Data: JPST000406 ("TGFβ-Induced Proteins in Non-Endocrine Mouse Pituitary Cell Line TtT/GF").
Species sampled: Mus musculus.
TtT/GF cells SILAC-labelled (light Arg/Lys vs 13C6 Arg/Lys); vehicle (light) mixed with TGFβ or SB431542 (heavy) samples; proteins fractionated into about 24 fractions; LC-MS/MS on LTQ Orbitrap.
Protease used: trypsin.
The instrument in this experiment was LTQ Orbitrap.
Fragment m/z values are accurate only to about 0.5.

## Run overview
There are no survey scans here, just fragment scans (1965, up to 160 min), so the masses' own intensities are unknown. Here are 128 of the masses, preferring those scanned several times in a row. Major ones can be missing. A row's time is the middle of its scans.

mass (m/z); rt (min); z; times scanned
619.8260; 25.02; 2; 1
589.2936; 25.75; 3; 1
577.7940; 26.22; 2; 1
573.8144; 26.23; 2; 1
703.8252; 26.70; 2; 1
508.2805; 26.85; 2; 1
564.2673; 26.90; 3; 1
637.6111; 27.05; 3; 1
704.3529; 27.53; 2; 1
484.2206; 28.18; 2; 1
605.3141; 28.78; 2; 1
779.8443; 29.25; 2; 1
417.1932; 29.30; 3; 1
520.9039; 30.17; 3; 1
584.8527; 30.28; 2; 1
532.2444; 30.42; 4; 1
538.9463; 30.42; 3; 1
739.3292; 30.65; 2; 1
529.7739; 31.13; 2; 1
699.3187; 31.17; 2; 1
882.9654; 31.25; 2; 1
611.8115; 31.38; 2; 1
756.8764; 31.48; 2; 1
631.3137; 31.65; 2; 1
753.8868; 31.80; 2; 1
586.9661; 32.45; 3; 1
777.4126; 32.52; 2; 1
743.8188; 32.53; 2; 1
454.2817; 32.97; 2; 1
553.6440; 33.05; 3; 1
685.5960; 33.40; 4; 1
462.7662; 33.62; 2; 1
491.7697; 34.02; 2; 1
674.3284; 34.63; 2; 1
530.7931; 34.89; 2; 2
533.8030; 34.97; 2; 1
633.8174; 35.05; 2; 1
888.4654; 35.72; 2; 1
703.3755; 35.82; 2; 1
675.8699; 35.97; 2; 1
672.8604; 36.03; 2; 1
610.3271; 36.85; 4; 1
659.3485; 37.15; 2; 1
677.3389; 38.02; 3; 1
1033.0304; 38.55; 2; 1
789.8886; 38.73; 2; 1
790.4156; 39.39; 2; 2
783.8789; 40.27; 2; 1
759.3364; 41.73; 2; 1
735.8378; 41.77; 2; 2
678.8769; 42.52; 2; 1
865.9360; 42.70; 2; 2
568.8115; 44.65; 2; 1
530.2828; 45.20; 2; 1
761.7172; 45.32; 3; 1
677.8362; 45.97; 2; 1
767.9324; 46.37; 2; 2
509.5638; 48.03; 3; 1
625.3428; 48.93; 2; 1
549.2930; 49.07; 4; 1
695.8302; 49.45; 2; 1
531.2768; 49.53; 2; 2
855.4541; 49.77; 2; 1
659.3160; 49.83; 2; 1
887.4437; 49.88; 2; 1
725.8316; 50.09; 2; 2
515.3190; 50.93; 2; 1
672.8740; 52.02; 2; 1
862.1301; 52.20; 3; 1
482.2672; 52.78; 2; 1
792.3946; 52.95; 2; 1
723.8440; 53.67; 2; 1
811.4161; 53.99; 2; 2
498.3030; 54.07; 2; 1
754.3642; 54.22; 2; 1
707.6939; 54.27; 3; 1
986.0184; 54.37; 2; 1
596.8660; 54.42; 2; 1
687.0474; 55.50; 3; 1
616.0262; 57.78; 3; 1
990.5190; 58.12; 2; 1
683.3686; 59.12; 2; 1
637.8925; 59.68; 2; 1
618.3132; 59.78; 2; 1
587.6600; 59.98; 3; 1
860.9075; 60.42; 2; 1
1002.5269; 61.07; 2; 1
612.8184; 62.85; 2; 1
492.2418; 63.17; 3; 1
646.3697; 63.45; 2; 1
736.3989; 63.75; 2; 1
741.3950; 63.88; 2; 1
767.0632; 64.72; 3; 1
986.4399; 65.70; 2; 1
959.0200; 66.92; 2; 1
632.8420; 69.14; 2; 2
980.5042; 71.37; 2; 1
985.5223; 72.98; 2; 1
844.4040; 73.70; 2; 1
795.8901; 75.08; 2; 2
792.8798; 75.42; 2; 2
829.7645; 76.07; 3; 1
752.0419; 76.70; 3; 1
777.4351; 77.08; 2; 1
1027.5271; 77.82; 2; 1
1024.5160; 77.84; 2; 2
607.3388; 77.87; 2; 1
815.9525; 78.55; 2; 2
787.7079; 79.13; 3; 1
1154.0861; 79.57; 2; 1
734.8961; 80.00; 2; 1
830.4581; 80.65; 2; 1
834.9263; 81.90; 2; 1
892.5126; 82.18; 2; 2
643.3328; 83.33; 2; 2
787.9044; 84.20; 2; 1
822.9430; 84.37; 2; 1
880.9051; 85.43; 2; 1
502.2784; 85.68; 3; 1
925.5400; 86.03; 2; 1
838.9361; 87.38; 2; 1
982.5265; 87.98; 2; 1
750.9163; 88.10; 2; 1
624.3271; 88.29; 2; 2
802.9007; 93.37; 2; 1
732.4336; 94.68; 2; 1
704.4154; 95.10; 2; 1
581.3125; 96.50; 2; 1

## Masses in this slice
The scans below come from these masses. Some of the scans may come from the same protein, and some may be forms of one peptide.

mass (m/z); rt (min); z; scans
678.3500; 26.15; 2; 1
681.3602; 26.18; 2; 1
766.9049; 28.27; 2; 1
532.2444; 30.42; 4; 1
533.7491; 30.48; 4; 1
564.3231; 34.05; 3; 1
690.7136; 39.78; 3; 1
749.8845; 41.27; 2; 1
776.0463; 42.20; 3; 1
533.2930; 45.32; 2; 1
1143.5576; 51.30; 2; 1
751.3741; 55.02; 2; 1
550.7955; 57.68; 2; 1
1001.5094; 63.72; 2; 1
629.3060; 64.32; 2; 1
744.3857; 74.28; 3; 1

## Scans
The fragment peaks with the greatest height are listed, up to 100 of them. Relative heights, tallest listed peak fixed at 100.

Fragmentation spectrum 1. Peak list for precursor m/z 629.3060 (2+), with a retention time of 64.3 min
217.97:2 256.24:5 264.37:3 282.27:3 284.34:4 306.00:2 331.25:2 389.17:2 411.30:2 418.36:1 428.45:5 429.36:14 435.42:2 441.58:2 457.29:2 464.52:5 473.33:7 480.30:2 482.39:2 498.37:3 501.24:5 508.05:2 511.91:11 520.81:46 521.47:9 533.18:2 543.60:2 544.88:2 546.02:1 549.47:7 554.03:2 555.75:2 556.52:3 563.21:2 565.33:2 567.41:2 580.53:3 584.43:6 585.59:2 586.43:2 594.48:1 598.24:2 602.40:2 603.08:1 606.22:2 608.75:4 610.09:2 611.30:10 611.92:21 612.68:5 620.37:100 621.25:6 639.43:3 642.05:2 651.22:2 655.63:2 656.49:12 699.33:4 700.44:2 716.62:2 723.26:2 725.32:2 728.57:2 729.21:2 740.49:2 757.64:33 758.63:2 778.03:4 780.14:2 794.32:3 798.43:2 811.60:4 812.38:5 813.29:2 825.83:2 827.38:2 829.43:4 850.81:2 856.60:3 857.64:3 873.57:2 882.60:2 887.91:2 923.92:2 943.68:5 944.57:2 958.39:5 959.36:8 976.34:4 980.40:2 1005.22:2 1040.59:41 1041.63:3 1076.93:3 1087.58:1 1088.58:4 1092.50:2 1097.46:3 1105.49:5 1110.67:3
Suggested sequence: C[+57.0215]GPWTNLFEK[+6.0201]
ID confidence: 0.99
From: Lipid droplet-associated hydrolase (Ldah, Q8BVA5)
Fragment matches: 282.27 [y2], 429.36 [y3], 473.33 [a4], 501.24 [b4], 511.91 [y8-H2O^2], 520.81 [y8^2], 584.43 [b5-H2O], 585.59 [b5-H2O isotope], 620.37 [p-H2O^2], 639.43 [y5-NH3], 656.49 [y5], 699.33 [b6-NH3], 700.44 [b6-NH3 isotope], 757.64 [y6], 758.63 [y6 isotope], 811.60 [b7-H2O], 812.38 [b7-NH3], 813.29 [b7-NH3 isotope], 829.43 [b7], 943.68 [y7], 944.57 [y7 isotope], 959.36 [b8-NH3], 1040.59 [y8], 1041.63 [y8 isotope], 1088.58 [b9-NH3], 1105.49 [b9]

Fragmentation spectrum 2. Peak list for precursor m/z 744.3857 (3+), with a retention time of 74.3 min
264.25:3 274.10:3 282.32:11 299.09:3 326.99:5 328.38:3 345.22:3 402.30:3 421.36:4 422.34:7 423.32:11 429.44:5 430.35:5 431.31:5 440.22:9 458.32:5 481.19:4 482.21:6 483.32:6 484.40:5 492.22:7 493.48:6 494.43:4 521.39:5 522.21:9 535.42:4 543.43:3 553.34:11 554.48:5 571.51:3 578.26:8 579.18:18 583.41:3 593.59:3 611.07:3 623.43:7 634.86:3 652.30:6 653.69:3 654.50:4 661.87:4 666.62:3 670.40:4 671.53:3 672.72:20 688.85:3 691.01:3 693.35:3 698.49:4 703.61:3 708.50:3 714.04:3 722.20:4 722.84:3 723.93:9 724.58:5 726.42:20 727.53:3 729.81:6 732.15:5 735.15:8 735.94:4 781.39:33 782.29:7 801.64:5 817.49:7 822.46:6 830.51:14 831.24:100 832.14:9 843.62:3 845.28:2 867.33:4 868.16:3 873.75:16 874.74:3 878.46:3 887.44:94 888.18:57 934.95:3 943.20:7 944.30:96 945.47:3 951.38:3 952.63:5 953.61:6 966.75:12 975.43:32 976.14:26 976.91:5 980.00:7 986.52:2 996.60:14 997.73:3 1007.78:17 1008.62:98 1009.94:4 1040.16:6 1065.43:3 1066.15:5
Suggested sequence: TDGALLVNAMFFK[+6.0201]PHWDEK[+6.0201]
ID confidence: 0.99
From: Serpin H1 (Serpinh1, P19324)
Fragment matches: 274.10 [b3], 282.32 [y2], 345.22 [b4], 440.22 [b5-H2O], 458.32 [b5], 553.34 [b6-H2O], 554.48 [b6-H2O isotope], 583.41 [y4], 670.40 [b7], 672.72 [y17^3], 781.39 [y12^2], 817.49 [y6], 831.24 [y13^2], 887.44 [y14^2], 944.30 [y15^2], 966.75 [b17-H2O^2], 975.43 [b17^2], 986.52 [b10]

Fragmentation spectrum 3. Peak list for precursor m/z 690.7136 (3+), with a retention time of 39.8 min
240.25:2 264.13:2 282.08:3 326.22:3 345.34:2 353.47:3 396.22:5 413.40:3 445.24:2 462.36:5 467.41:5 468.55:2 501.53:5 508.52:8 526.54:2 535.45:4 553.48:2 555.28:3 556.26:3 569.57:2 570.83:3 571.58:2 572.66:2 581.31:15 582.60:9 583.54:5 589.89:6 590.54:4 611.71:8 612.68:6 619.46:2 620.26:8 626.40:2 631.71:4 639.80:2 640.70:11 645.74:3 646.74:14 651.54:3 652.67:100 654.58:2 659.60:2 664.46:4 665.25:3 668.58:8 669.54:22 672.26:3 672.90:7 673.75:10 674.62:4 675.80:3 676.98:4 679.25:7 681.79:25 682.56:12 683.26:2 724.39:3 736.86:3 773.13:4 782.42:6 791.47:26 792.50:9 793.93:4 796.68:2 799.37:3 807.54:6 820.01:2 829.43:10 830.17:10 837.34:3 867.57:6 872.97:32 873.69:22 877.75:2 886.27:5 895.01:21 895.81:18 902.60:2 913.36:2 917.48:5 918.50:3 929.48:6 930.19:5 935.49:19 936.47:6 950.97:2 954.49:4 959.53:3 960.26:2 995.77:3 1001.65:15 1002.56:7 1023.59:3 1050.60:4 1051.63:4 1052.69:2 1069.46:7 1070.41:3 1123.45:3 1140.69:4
Suggested sequence: DPLSANHSLK[+6.0201]PLPSVPEEK[+6.0201]
ID confidence: 0.99
From: Serine/threonine-protein kinase PAK 2 (Pak2, Q8CIN4)
Fragment matches: 326.22 [b3], 413.40 [b4], 508.52 [y4], 581.31 [b6-NH3], 582.60 [y16^3], 620.26 [y17^3], 640.70 [b12^2], 652.67 [y18^3], 668.58 [y12^2], 791.47 [y7], 792.50 [y7 isotope], 829.43 [y15^2], 872.97 [y16^2], 895.01 [b17^2], 935.49 [b9], 936.47 [b9 isotope], 1001.65 [y9], 1002.56 [y9 isotope]

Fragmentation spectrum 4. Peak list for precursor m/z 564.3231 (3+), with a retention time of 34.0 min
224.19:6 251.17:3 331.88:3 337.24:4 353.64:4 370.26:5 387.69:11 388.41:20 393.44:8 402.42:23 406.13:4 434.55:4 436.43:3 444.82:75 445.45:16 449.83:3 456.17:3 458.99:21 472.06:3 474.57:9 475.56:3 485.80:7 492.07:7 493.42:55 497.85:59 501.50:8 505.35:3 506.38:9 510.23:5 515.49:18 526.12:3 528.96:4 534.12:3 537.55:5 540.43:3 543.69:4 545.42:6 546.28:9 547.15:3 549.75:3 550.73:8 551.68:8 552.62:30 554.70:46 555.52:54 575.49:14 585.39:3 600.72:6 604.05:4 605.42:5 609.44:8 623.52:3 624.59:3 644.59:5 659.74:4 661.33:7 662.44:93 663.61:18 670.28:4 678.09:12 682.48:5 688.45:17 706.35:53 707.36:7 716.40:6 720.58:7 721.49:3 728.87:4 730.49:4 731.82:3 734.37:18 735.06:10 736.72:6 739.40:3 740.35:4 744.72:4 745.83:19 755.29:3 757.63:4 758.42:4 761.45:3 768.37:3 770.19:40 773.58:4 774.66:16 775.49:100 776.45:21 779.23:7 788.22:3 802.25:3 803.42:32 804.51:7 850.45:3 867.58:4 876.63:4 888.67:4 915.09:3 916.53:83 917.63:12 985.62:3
Suggested sequence: AELR[+6.0201]DDPIISTHLAK[+6.0201]
ID confidence: 0.99
From: 26S proteasome non-ATPase regulatory subunit 11 (Psmd11, Q8BG32)
Fragment matches: 224.19 [y2], 337.24 [y3], 388.41 [y7^2], 402.42 [b7^2], 444.82 [y8^2], 458.99 [b8^2], 493.42 [y9^2], 497.85 [y13^3], 506.38 [b9-H2O^2], 515.49 [b9^2], 575.49 [y5], 662.44 [y6], 663.61 [y6 isotope], 678.09 [b12^2], 688.45 [b6-H2O], 706.35 [b6], 707.36 [b6 isotope], 734.37 [b13^2], 745.83 [y13^2], 770.19 [b14^2], 775.49 [y7], 776.45 [y7 isotope], 803.42 [b7], 804.51 [b7 isotope], 888.67 [y8], 916.53 [b8], 917.63 [b8 isotope], 985.62 [y9]

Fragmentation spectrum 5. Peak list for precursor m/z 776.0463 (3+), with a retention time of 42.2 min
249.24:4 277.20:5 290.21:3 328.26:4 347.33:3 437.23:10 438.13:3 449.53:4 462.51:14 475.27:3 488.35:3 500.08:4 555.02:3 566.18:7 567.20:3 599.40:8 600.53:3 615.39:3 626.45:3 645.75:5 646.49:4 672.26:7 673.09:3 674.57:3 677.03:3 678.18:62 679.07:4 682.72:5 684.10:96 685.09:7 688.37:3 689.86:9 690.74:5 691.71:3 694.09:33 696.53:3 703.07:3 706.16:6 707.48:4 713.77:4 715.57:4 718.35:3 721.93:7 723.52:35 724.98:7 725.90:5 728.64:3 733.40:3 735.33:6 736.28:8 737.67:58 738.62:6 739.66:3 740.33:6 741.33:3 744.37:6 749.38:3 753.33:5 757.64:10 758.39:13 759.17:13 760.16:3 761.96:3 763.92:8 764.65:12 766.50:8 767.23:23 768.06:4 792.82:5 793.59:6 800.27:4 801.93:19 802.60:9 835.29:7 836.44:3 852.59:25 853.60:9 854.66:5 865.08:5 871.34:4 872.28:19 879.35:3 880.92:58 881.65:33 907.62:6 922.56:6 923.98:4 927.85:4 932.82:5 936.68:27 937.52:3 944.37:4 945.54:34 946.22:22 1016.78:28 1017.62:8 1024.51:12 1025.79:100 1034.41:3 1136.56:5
Suggested sequence: YLC[+57.0215]EGTESPYQTGQLHPAIR[+6.0201]
ID confidence: 0.99
From: Receptor-type tyrosine-protein phosphatase kappa (Ptprk, P35822)
Fragment matches: 437.23 [b3], 438.13 [b3 isotope], 462.51 [y4], 684.10 [y18^3], 694.09 [y12^2], 737.67 [y13^2], 801.93 [y14^2], 852.59 [y15^2], 872.28 [y16-H2O^2], 880.92 [y16^2], 936.68 [y17-H2O^2], 945.54 [y17^2], 1016.78 [y18-H2O^2 or b18^2], 1025.79 [y18^2]

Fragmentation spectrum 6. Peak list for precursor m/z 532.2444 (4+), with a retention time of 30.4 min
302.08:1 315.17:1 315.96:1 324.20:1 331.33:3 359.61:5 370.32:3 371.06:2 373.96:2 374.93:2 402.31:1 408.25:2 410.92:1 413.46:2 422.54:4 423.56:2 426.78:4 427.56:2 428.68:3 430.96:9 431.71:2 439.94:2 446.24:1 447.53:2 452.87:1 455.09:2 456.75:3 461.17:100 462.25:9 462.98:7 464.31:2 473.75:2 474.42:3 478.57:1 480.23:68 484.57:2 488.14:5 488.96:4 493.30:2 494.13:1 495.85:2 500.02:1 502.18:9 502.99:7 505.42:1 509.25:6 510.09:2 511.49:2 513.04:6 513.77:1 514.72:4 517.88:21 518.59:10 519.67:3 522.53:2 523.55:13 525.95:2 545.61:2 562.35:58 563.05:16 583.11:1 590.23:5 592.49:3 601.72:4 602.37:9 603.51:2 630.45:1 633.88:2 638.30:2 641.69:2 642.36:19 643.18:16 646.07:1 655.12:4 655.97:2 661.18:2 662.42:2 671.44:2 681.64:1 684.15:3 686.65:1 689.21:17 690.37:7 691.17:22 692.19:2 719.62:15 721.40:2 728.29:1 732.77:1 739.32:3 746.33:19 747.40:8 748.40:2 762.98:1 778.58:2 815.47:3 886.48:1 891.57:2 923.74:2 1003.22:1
Suggested sequence: YC[+57.0215]HEVGPC[+57.0215]AEALHAQVER
ID confidence: 0.99
From: Myb-binding protein 1A (Mybbp1a, Q7TPV4)
Fragment matches: 461.17 [b3], 462.25 [b3 isotope], 480.23 [y13^3], 502.18 [b8^2], 517.88 [y9-H2O^2], 562.35 [y10^2], 590.23 [b4], 602.37 [y5 or b10^2], 642.36 [y11^2], 689.21 [b5], 690.37 [b5 isotope], 691.17 [y12^2], 719.62 [y13^2], 739.32 [y6], 746.33 [b6], 747.40 [b6 isotope]

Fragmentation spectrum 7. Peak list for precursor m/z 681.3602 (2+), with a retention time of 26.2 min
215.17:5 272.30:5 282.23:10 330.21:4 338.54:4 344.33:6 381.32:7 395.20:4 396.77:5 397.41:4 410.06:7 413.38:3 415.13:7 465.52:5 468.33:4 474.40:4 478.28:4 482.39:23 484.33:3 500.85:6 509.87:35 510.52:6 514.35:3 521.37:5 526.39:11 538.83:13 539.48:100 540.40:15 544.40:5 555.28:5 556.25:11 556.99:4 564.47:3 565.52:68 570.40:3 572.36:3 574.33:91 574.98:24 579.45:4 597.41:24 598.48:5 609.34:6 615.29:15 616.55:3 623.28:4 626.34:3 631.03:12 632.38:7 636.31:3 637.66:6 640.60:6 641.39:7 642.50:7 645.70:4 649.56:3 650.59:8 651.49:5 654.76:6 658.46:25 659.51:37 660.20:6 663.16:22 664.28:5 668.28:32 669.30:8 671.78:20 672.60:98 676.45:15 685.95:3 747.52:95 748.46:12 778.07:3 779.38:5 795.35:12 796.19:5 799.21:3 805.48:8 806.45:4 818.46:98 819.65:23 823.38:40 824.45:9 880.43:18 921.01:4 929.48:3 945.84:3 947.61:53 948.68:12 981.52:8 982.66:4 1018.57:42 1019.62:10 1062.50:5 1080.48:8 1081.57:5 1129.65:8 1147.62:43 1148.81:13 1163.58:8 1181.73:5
Suggested sequence: TIEAEAAHGTVTR[+6.0201]
ID confidence: 0.99
From: Isocitrate dehydrogenase [NADP], mitochondrial (Idh2, P54071)
Fragment matches: 215.17 [b2], 282.23 [y2], 344.33 [b3], 381.32 [y3], 482.39 [y4], 509.87 [y10^2], 521.37 [y5-H2O], 526.39 [b5-H2O], 539.48 [y5], 540.40 [y5 isotope], 544.40 [b5], 565.52 [y11-H2O^2], 574.33 [y11^2], 597.41 [b6-H2O], 598.48 [b6-H2O isotope], 615.29 [b6], 631.03 [y12^2], 658.46 [y6-H2O or a7], 668.28 [b7-H2O], 669.30 [b7-H2O isotope], 672.60 [p-H2O^2], 676.45 [y6], 747.52 [y7], 748.46 [y7 isotope], 805.48 [b8-H2O], 806.45 [b8-H2O isotope], 818.46 [y8], 819.65 [y8 isotope], 823.38 [b8], 824.45 [b8 isotope], 880.43 [b9], 929.48 [y9-H2O], 947.61 [y9], 948.68 [y9 isotope], 981.52 [b10], 982.66 [b10 isotope], 1018.57 [y10], 1019.62 [y10 isotope], 1062.50 [b11-H2O], 1080.48 [b11], 1081.57 [b11 isotope], 1129.65 [y11-H2O], 1147.62 [y11], 1148.81 [y11 isotope], 1163.58 [b12-H2O], 1181.73 [b12]

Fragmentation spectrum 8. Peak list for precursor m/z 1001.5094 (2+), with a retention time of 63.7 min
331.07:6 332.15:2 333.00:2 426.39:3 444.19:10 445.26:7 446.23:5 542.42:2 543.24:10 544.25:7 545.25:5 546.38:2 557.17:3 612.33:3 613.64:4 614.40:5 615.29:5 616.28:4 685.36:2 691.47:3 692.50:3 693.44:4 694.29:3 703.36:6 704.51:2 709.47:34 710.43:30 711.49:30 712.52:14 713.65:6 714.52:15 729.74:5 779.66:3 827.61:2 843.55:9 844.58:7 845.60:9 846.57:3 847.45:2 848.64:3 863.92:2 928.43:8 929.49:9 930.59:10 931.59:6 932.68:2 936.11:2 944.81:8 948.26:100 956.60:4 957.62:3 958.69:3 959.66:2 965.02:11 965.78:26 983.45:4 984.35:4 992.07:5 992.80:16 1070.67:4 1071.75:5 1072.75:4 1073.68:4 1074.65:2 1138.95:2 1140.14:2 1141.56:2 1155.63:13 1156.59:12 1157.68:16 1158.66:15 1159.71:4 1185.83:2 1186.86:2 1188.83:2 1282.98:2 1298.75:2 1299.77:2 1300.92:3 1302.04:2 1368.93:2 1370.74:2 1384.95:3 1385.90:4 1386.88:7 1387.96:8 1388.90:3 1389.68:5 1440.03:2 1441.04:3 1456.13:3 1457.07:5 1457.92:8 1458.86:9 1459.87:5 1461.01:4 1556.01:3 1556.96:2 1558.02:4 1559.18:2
Suggested sequence: no confident match

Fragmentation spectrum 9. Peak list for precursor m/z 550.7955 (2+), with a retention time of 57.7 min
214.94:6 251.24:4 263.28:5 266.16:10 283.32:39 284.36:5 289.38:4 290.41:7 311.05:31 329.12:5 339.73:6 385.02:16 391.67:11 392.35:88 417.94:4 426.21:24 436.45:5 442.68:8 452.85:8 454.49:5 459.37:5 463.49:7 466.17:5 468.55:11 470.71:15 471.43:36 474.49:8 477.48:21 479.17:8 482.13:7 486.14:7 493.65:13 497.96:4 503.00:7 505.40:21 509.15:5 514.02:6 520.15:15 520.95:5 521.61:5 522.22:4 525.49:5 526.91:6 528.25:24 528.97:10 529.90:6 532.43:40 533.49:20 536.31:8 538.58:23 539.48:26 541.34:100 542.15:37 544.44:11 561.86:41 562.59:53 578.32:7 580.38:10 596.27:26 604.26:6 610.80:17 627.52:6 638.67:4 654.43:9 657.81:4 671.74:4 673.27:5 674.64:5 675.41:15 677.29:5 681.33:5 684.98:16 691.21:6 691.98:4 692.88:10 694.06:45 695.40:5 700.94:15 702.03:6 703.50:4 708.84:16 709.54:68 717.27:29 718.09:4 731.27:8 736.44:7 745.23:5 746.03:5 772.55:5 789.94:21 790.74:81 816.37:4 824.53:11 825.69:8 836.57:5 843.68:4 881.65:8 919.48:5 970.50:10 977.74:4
Suggested sequence: YFDLGLPNR[+6.0201]
ID confidence: 0.99
From: Isocitrate dehydrogenase [NADP], mitochondrial (Idh2, P54071)
Fragment matches: 283.32 [a2], 311.05 [b2], 392.35 [y3], 426.21 [b3], 505.40 [y4], 539.48 [b4], 541.34 [p-H2O^2], 562.59 [y5], 578.32 [b5-H2O], 596.27 [b5], 675.41 [y6], 709.54 [b6], 772.55 [y7-H2O], 790.74 [y7]

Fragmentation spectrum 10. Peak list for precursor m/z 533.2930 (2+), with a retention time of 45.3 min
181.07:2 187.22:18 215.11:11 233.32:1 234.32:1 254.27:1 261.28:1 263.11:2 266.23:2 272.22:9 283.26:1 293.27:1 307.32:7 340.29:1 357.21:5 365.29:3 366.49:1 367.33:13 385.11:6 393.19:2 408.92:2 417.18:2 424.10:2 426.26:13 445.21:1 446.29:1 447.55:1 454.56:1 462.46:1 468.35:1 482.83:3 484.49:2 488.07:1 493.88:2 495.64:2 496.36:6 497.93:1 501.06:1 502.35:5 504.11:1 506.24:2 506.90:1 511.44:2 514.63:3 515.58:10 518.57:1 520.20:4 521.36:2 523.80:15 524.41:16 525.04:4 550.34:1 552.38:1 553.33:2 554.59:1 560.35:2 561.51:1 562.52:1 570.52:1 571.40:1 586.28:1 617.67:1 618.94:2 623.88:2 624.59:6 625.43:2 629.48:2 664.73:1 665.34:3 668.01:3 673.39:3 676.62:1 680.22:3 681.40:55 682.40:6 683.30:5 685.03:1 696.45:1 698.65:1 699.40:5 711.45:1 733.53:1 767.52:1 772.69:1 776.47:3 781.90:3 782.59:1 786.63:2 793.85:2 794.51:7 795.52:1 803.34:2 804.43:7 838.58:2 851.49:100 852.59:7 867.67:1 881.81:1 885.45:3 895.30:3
Suggested sequence: TLGLGQEWR[+6.0201]
ID confidence: 0.99
From: Multifunctional procollagen lysine hydroxylase and glycosyltransferase LH3 (Plod3, Q9R0E1)
Fragment matches: 181.07 [y1], 187.22 [a2], 215.11 [b2], 272.22 [b3], 367.33 [y2 or b4-H2O], 426.26 [y7^2], 482.83 [y8^2], 496.36 [y3], 524.41 [p-H2O^2], 553.33 [b6-NH3], 681.40 [y5], 699.40 [b7], 776.47 [y6-H2O], 794.51 [y6], 795.52 [y6 isotope], 851.49 [y7], 852.59 [y7 isotope], 885.45 [b8]

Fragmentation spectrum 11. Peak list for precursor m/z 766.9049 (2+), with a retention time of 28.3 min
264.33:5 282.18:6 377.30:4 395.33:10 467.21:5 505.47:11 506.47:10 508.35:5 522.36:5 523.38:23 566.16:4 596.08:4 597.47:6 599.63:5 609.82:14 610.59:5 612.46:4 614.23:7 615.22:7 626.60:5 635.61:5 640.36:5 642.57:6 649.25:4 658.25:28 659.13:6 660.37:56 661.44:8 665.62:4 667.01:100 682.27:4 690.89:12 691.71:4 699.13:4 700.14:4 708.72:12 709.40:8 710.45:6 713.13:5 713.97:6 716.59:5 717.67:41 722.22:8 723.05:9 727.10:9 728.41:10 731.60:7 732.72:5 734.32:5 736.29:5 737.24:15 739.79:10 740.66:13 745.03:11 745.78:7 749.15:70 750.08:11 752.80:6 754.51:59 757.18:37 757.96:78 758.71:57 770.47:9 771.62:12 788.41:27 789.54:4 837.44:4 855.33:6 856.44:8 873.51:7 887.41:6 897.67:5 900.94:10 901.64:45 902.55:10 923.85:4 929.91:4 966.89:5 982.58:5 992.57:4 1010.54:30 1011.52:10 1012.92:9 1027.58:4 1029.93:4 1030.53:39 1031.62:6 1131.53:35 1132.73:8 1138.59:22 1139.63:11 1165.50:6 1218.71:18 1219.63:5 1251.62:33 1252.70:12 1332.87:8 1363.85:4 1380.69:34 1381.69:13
Suggested sequence: VTNSTELQHQLEK[+6.0201]
ID confidence: 0.99
From: Early endosome antigen 1 (Eea1, Q8BL66)
Fragment matches: 282.18 [y2], 377.30 [y3-H2O], 395.33 [y3], 523.38 [y4], 609.82 [y10^2], 614.23 [b6-H2O], 660.37 [y5], 661.44 [y5 isotope], 667.01 [y11^2], 690.89 [b12^2], 717.67 [y12^2], 728.41 [b7-NH3], 757.96 [p-H2O^2], 770.47 [y6-H2O], 788.41 [y6], 789.54 [y6 isotope], 856.44 [b8-NH3], 873.51 [b8], 901.64 [y7], 902.55 [y7 isotope], 992.57 [b9-H2O], 1010.54 [b9], 1011.52 [b9 isotope], 1030.53 [y8], 1031.62 [y8 isotope], 1131.53 [y9], 1138.59 [b10], 1139.63 [b10 isotope], 1218.71 [y10], 1219.63 [y10 isotope], 1251.62 [b11], 1252.70 [b11 isotope], 1380.69 [b12], 1381.69 [b12 isotope]

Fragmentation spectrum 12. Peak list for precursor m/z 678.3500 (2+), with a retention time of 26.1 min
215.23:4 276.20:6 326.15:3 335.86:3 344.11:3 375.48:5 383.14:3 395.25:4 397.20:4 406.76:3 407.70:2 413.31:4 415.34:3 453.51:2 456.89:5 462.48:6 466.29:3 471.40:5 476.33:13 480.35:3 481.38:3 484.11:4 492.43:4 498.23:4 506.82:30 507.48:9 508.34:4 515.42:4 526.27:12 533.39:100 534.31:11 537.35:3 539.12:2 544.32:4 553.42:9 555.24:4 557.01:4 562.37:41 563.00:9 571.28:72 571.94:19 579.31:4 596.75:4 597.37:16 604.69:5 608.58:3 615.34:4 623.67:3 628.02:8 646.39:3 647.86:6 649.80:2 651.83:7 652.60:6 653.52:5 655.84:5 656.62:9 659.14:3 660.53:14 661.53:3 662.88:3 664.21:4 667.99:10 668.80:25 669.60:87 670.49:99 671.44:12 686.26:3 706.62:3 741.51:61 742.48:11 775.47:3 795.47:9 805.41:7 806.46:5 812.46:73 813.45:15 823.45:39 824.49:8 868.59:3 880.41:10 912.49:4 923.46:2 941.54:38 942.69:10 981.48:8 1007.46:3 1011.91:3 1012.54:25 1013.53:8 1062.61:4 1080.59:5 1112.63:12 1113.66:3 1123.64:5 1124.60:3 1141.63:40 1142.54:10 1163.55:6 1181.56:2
Compared with scan 7, this peptide measures about 6.02 Da lighter. Recurring here: that scan's b2, b5, b6, b8, b9, b10, b11 and b12. Shifted by that mass: that scan's y2 to 276.20, y4 to 476.33, y5 to 533.39, y6 to 670.49, y7 to 741.51.
Suggested sequence: TIEAEAAHGTVTR
ID confidence: 0.99
From: Isocitrate dehydrogenase [NADP], mitochondrial (Idh2, P54071)
Fragment matches: 215.23 [b2], 276.20 [y2], 326.15 [b3-H2O], 397.20 [b4-H2O], 415.34 [b4], 476.33 [y4], 506.82 [y10^2], 515.42 [y5-H2O], 526.27 [b5-H2O], 533.39 [y5], 534.31 [y5 isotope], 544.32 [b5], 562.37 [y11-H2O^2], 571.28 [y11^2], 597.37 [b6-H2O], 615.34 [b6], 669.60 [p-H2O^2], 670.49 [y6], 671.44 [y6 isotope], 741.51 [y7], 742.48 [y7 isotope], 795.47 [y8-NH3 or a8], 805.41 [b8-H2O], 806.46 [b8-H2O isotope], 812.46 [y8], 813.45 [y8 isotope], 823.45 [b8], 824.49 [b8 isotope], 880.41 [b9], 923.46 [y9-H2O], 941.54 [y9], 942.69 [y9 isotope], 981.48 [b10], 1012.54 [y10], 1013.53 [y10 isotope], 1062.61 [b11-H2O], 1080.59 [b11], 1123.64 [y11-H2O], 1141.63 [y11], 1142.54 [y11 isotope], 1163.55 [b12-H2O], 1181.56 [b12]

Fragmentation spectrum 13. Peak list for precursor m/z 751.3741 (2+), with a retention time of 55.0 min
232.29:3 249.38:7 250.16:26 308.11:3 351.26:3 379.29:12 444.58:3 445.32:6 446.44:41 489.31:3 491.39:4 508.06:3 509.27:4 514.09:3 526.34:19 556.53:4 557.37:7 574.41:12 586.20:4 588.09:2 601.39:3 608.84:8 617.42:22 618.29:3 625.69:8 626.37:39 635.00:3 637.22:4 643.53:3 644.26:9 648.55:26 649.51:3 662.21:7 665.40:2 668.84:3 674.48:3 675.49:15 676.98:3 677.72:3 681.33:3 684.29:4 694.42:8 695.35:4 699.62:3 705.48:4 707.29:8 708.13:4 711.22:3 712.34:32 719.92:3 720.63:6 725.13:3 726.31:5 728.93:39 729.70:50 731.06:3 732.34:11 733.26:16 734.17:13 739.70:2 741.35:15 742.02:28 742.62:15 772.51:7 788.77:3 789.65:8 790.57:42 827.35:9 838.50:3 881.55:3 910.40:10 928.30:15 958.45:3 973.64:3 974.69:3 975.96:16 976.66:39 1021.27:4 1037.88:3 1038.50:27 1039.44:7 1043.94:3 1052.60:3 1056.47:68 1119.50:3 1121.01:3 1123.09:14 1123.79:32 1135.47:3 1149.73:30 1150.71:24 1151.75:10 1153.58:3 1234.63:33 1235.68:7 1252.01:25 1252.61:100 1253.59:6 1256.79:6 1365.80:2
Suggested sequence: SYQFWDTQPVPK[+6.0201]
ID confidence: 0.99
From: Glycylpeptide N-tetradecanoyltransferase 1 (Nmt1, O70310)
Fragment matches: 232.29 [y2-H2O], 250.16 [y2], 351.26 [a3], 379.29 [b3], 446.44 [y4], 509.27 [b4-NH3], 526.34 [b4], 556.53 [y5-H2O], 557.37 [y5-NH3], 574.41 [y5], 617.42 [y10-H2O^2], 626.37 [y10^2], 675.49 [y6], 694.42 [b5-H2O], 712.34 [b5], 742.62 [p-H2O^2], 772.51 [y7-H2O], 790.57 [y7], 827.35 [b6], 910.40 [b7-H2O], 928.30 [b7], 976.66 [y8], 1038.50 [b8-H2O], 1056.47 [b8], 1123.79 [y9], 1135.47 [b9-H2O], 1153.58 [b9], 1234.63 [b10-H2O or y10-NH3], 1252.61 [b10], 1253.59 [b10 isotope]

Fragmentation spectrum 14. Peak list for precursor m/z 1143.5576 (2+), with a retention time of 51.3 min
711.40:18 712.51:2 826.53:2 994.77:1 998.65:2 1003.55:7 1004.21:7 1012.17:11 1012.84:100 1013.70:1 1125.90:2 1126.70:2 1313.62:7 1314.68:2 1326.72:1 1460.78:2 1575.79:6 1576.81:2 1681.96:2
Suggested sequence: YVPGTSGPSNTVQTADPFTGAGR[+6.0201]
ID confidence: 0.90
From: Phospholipase A-2-activating protein (Plaa, P27612)
Fragment matches: 711.40 [y7], 712.51 [y7 isotope], 826.53 [y8], 998.65 [y10], 1003.55 [y21-H2O^2], 1012.84 [y21^2], 1126.70 [y11], 1326.72 [y13], 1460.78 [b15], 1575.79 [b16], 1576.81 [b16 isotope], 1681.96 [y17]

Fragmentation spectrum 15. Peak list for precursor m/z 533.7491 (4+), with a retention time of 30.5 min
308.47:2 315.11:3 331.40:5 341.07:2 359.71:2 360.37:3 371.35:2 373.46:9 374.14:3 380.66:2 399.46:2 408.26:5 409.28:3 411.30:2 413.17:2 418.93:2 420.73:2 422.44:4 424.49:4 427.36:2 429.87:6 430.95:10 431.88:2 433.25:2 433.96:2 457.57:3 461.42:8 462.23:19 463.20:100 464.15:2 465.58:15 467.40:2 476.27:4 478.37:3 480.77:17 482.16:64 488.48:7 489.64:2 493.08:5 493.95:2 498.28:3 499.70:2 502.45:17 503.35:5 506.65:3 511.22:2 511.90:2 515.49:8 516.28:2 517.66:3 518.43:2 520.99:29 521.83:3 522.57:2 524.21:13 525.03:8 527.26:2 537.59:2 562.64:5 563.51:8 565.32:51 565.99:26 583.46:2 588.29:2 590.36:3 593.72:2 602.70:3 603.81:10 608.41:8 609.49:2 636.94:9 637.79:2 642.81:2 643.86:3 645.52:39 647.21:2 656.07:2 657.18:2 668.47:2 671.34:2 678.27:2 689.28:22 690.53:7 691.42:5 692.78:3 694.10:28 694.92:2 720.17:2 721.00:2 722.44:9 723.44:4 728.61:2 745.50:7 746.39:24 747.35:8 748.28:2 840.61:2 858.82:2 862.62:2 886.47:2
Compared with scan 6, this peptide measures about 6.02 Da heavier. Shared peaks include scan 6's b5, b6 and b8^2. Moved by the same mass, divided by the ion's charge: scan 6's y6 to 745.50, y10^2 to 565.32, y11^2 to 645.52, y12^2 to 694.10, y13^2 to 722.44.
Suggested sequence: YC[+57.0215]HEVGPC[+57.0215]AEALHAQVER[+6.0201]
ID confidence: 0.99
From: Myb-binding protein 1A (Mybbp1a, Q7TPV4)
Fragment matches: 373.46 [y6^2], 430.95 [y11^3], 463.20 [y12^3], 465.58 [y8^2], 482.16 [y13^3], 502.45 [b8^2], 520.99 [y9-H2O^2], 565.32 [y10^2], 603.81 [y16^3], 608.41 [y5], 609.49 [y5 isotope], 645.52 [y11^2], 689.28 [b5], 694.10 [y12^2], 722.44 [y13^2], 745.50 [y6], 746.39 [b6], 747.35 [b6 isotope]

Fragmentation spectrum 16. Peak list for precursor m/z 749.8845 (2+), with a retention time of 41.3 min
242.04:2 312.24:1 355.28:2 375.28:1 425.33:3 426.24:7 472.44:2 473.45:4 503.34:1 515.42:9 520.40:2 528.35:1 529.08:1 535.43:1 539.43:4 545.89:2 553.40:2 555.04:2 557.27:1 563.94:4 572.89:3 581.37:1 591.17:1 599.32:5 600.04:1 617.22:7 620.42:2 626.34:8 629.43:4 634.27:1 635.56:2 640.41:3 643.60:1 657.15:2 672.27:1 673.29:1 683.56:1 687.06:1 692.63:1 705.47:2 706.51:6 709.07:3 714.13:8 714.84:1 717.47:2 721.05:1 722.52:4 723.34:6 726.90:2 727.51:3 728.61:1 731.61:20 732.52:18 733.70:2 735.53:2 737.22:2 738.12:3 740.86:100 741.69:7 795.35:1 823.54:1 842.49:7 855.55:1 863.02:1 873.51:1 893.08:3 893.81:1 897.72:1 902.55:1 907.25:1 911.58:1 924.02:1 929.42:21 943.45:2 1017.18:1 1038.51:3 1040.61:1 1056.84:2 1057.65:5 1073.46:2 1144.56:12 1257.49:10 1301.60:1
Suggested sequence: QILSQSTDSLNMR[+6.0201]
ID confidence: 0.99
From: Rho guanine nucleotide exchange factor 2 (Arhgef2, Q60875)
Fragment matches: 425.33 [b4-NH3], 426.24 [y3], 539.43 [y4], 572.89 [y10^2], 626.34 [y5], 640.41 [b6-NH3], 723.34 [y6-H2O], 740.86 [p-H2O^2], 842.49 [y7], 929.42 [y8], 1057.65 [y9], 1144.56 [y10], 1257.49 [y11]

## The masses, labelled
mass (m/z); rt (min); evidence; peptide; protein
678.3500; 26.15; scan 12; TIEAEAAHGTVTR; Idh2
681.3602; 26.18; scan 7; TIEAEAAHGTVTR[+6.0201]; Idh2
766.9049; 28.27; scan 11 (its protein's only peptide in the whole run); VTNSTELQHQLEK[+6.0201]; Eea1 (rests on one peptide)
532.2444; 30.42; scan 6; YC[+57.0215]HEVGPC[+57.0215]AEALHAQVER; Mybbp1a
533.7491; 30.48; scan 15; YC[+57.0215]HEVGPC[+57.0215]AEALHAQVER[+6.0201]; Mybbp1a
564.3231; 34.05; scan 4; AELR[+6.0201]DDPIISTHLAK[+6.0201]; Psmd11
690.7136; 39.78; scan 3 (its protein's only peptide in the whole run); DPLSANHSLK[+6.0201]PLPSVPEEK[+6.0201]; Pak2 (rests on one peptide)
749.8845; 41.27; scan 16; QILSQSTDSLNMR[+6.0201]; Arhgef2
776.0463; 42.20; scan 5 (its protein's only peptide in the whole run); YLC[+57.0215]EGTESPYQTGQLHPAIR[+6.0201]; Ptprk (rests on one peptide)
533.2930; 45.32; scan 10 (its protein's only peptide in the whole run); TLGLGQEWR[+6.0201]; Plod3 (rests on one peptide)
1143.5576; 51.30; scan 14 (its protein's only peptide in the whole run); YVPGTSGPSNTVQTADPFTGAGR[+6.0201]; Plaa (rests on one peptide)
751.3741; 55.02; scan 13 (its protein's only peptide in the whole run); SYQFWDTQPVPK[+6.0201]; Nmt1 (rests on one peptide)
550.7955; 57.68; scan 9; YFDLGLPNR[+6.0201]; Idh2
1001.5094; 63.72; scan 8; unknown; -
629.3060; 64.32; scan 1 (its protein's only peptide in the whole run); C[+57.0215]GPWTNLFEK[+6.0201]; Ldah (rests on one peptide)
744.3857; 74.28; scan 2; TDGALLVNAMFFK[+6.0201]PHWDEK[+6.0201]; Serpinh1

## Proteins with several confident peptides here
- Scans 7, 9 and 12: 2 peptides of Isocitrate dehydrogenase [NADP], mitochondrial (Idh2, P54071). These scans cover residues 81-89 and 341-353 of its 452 residues.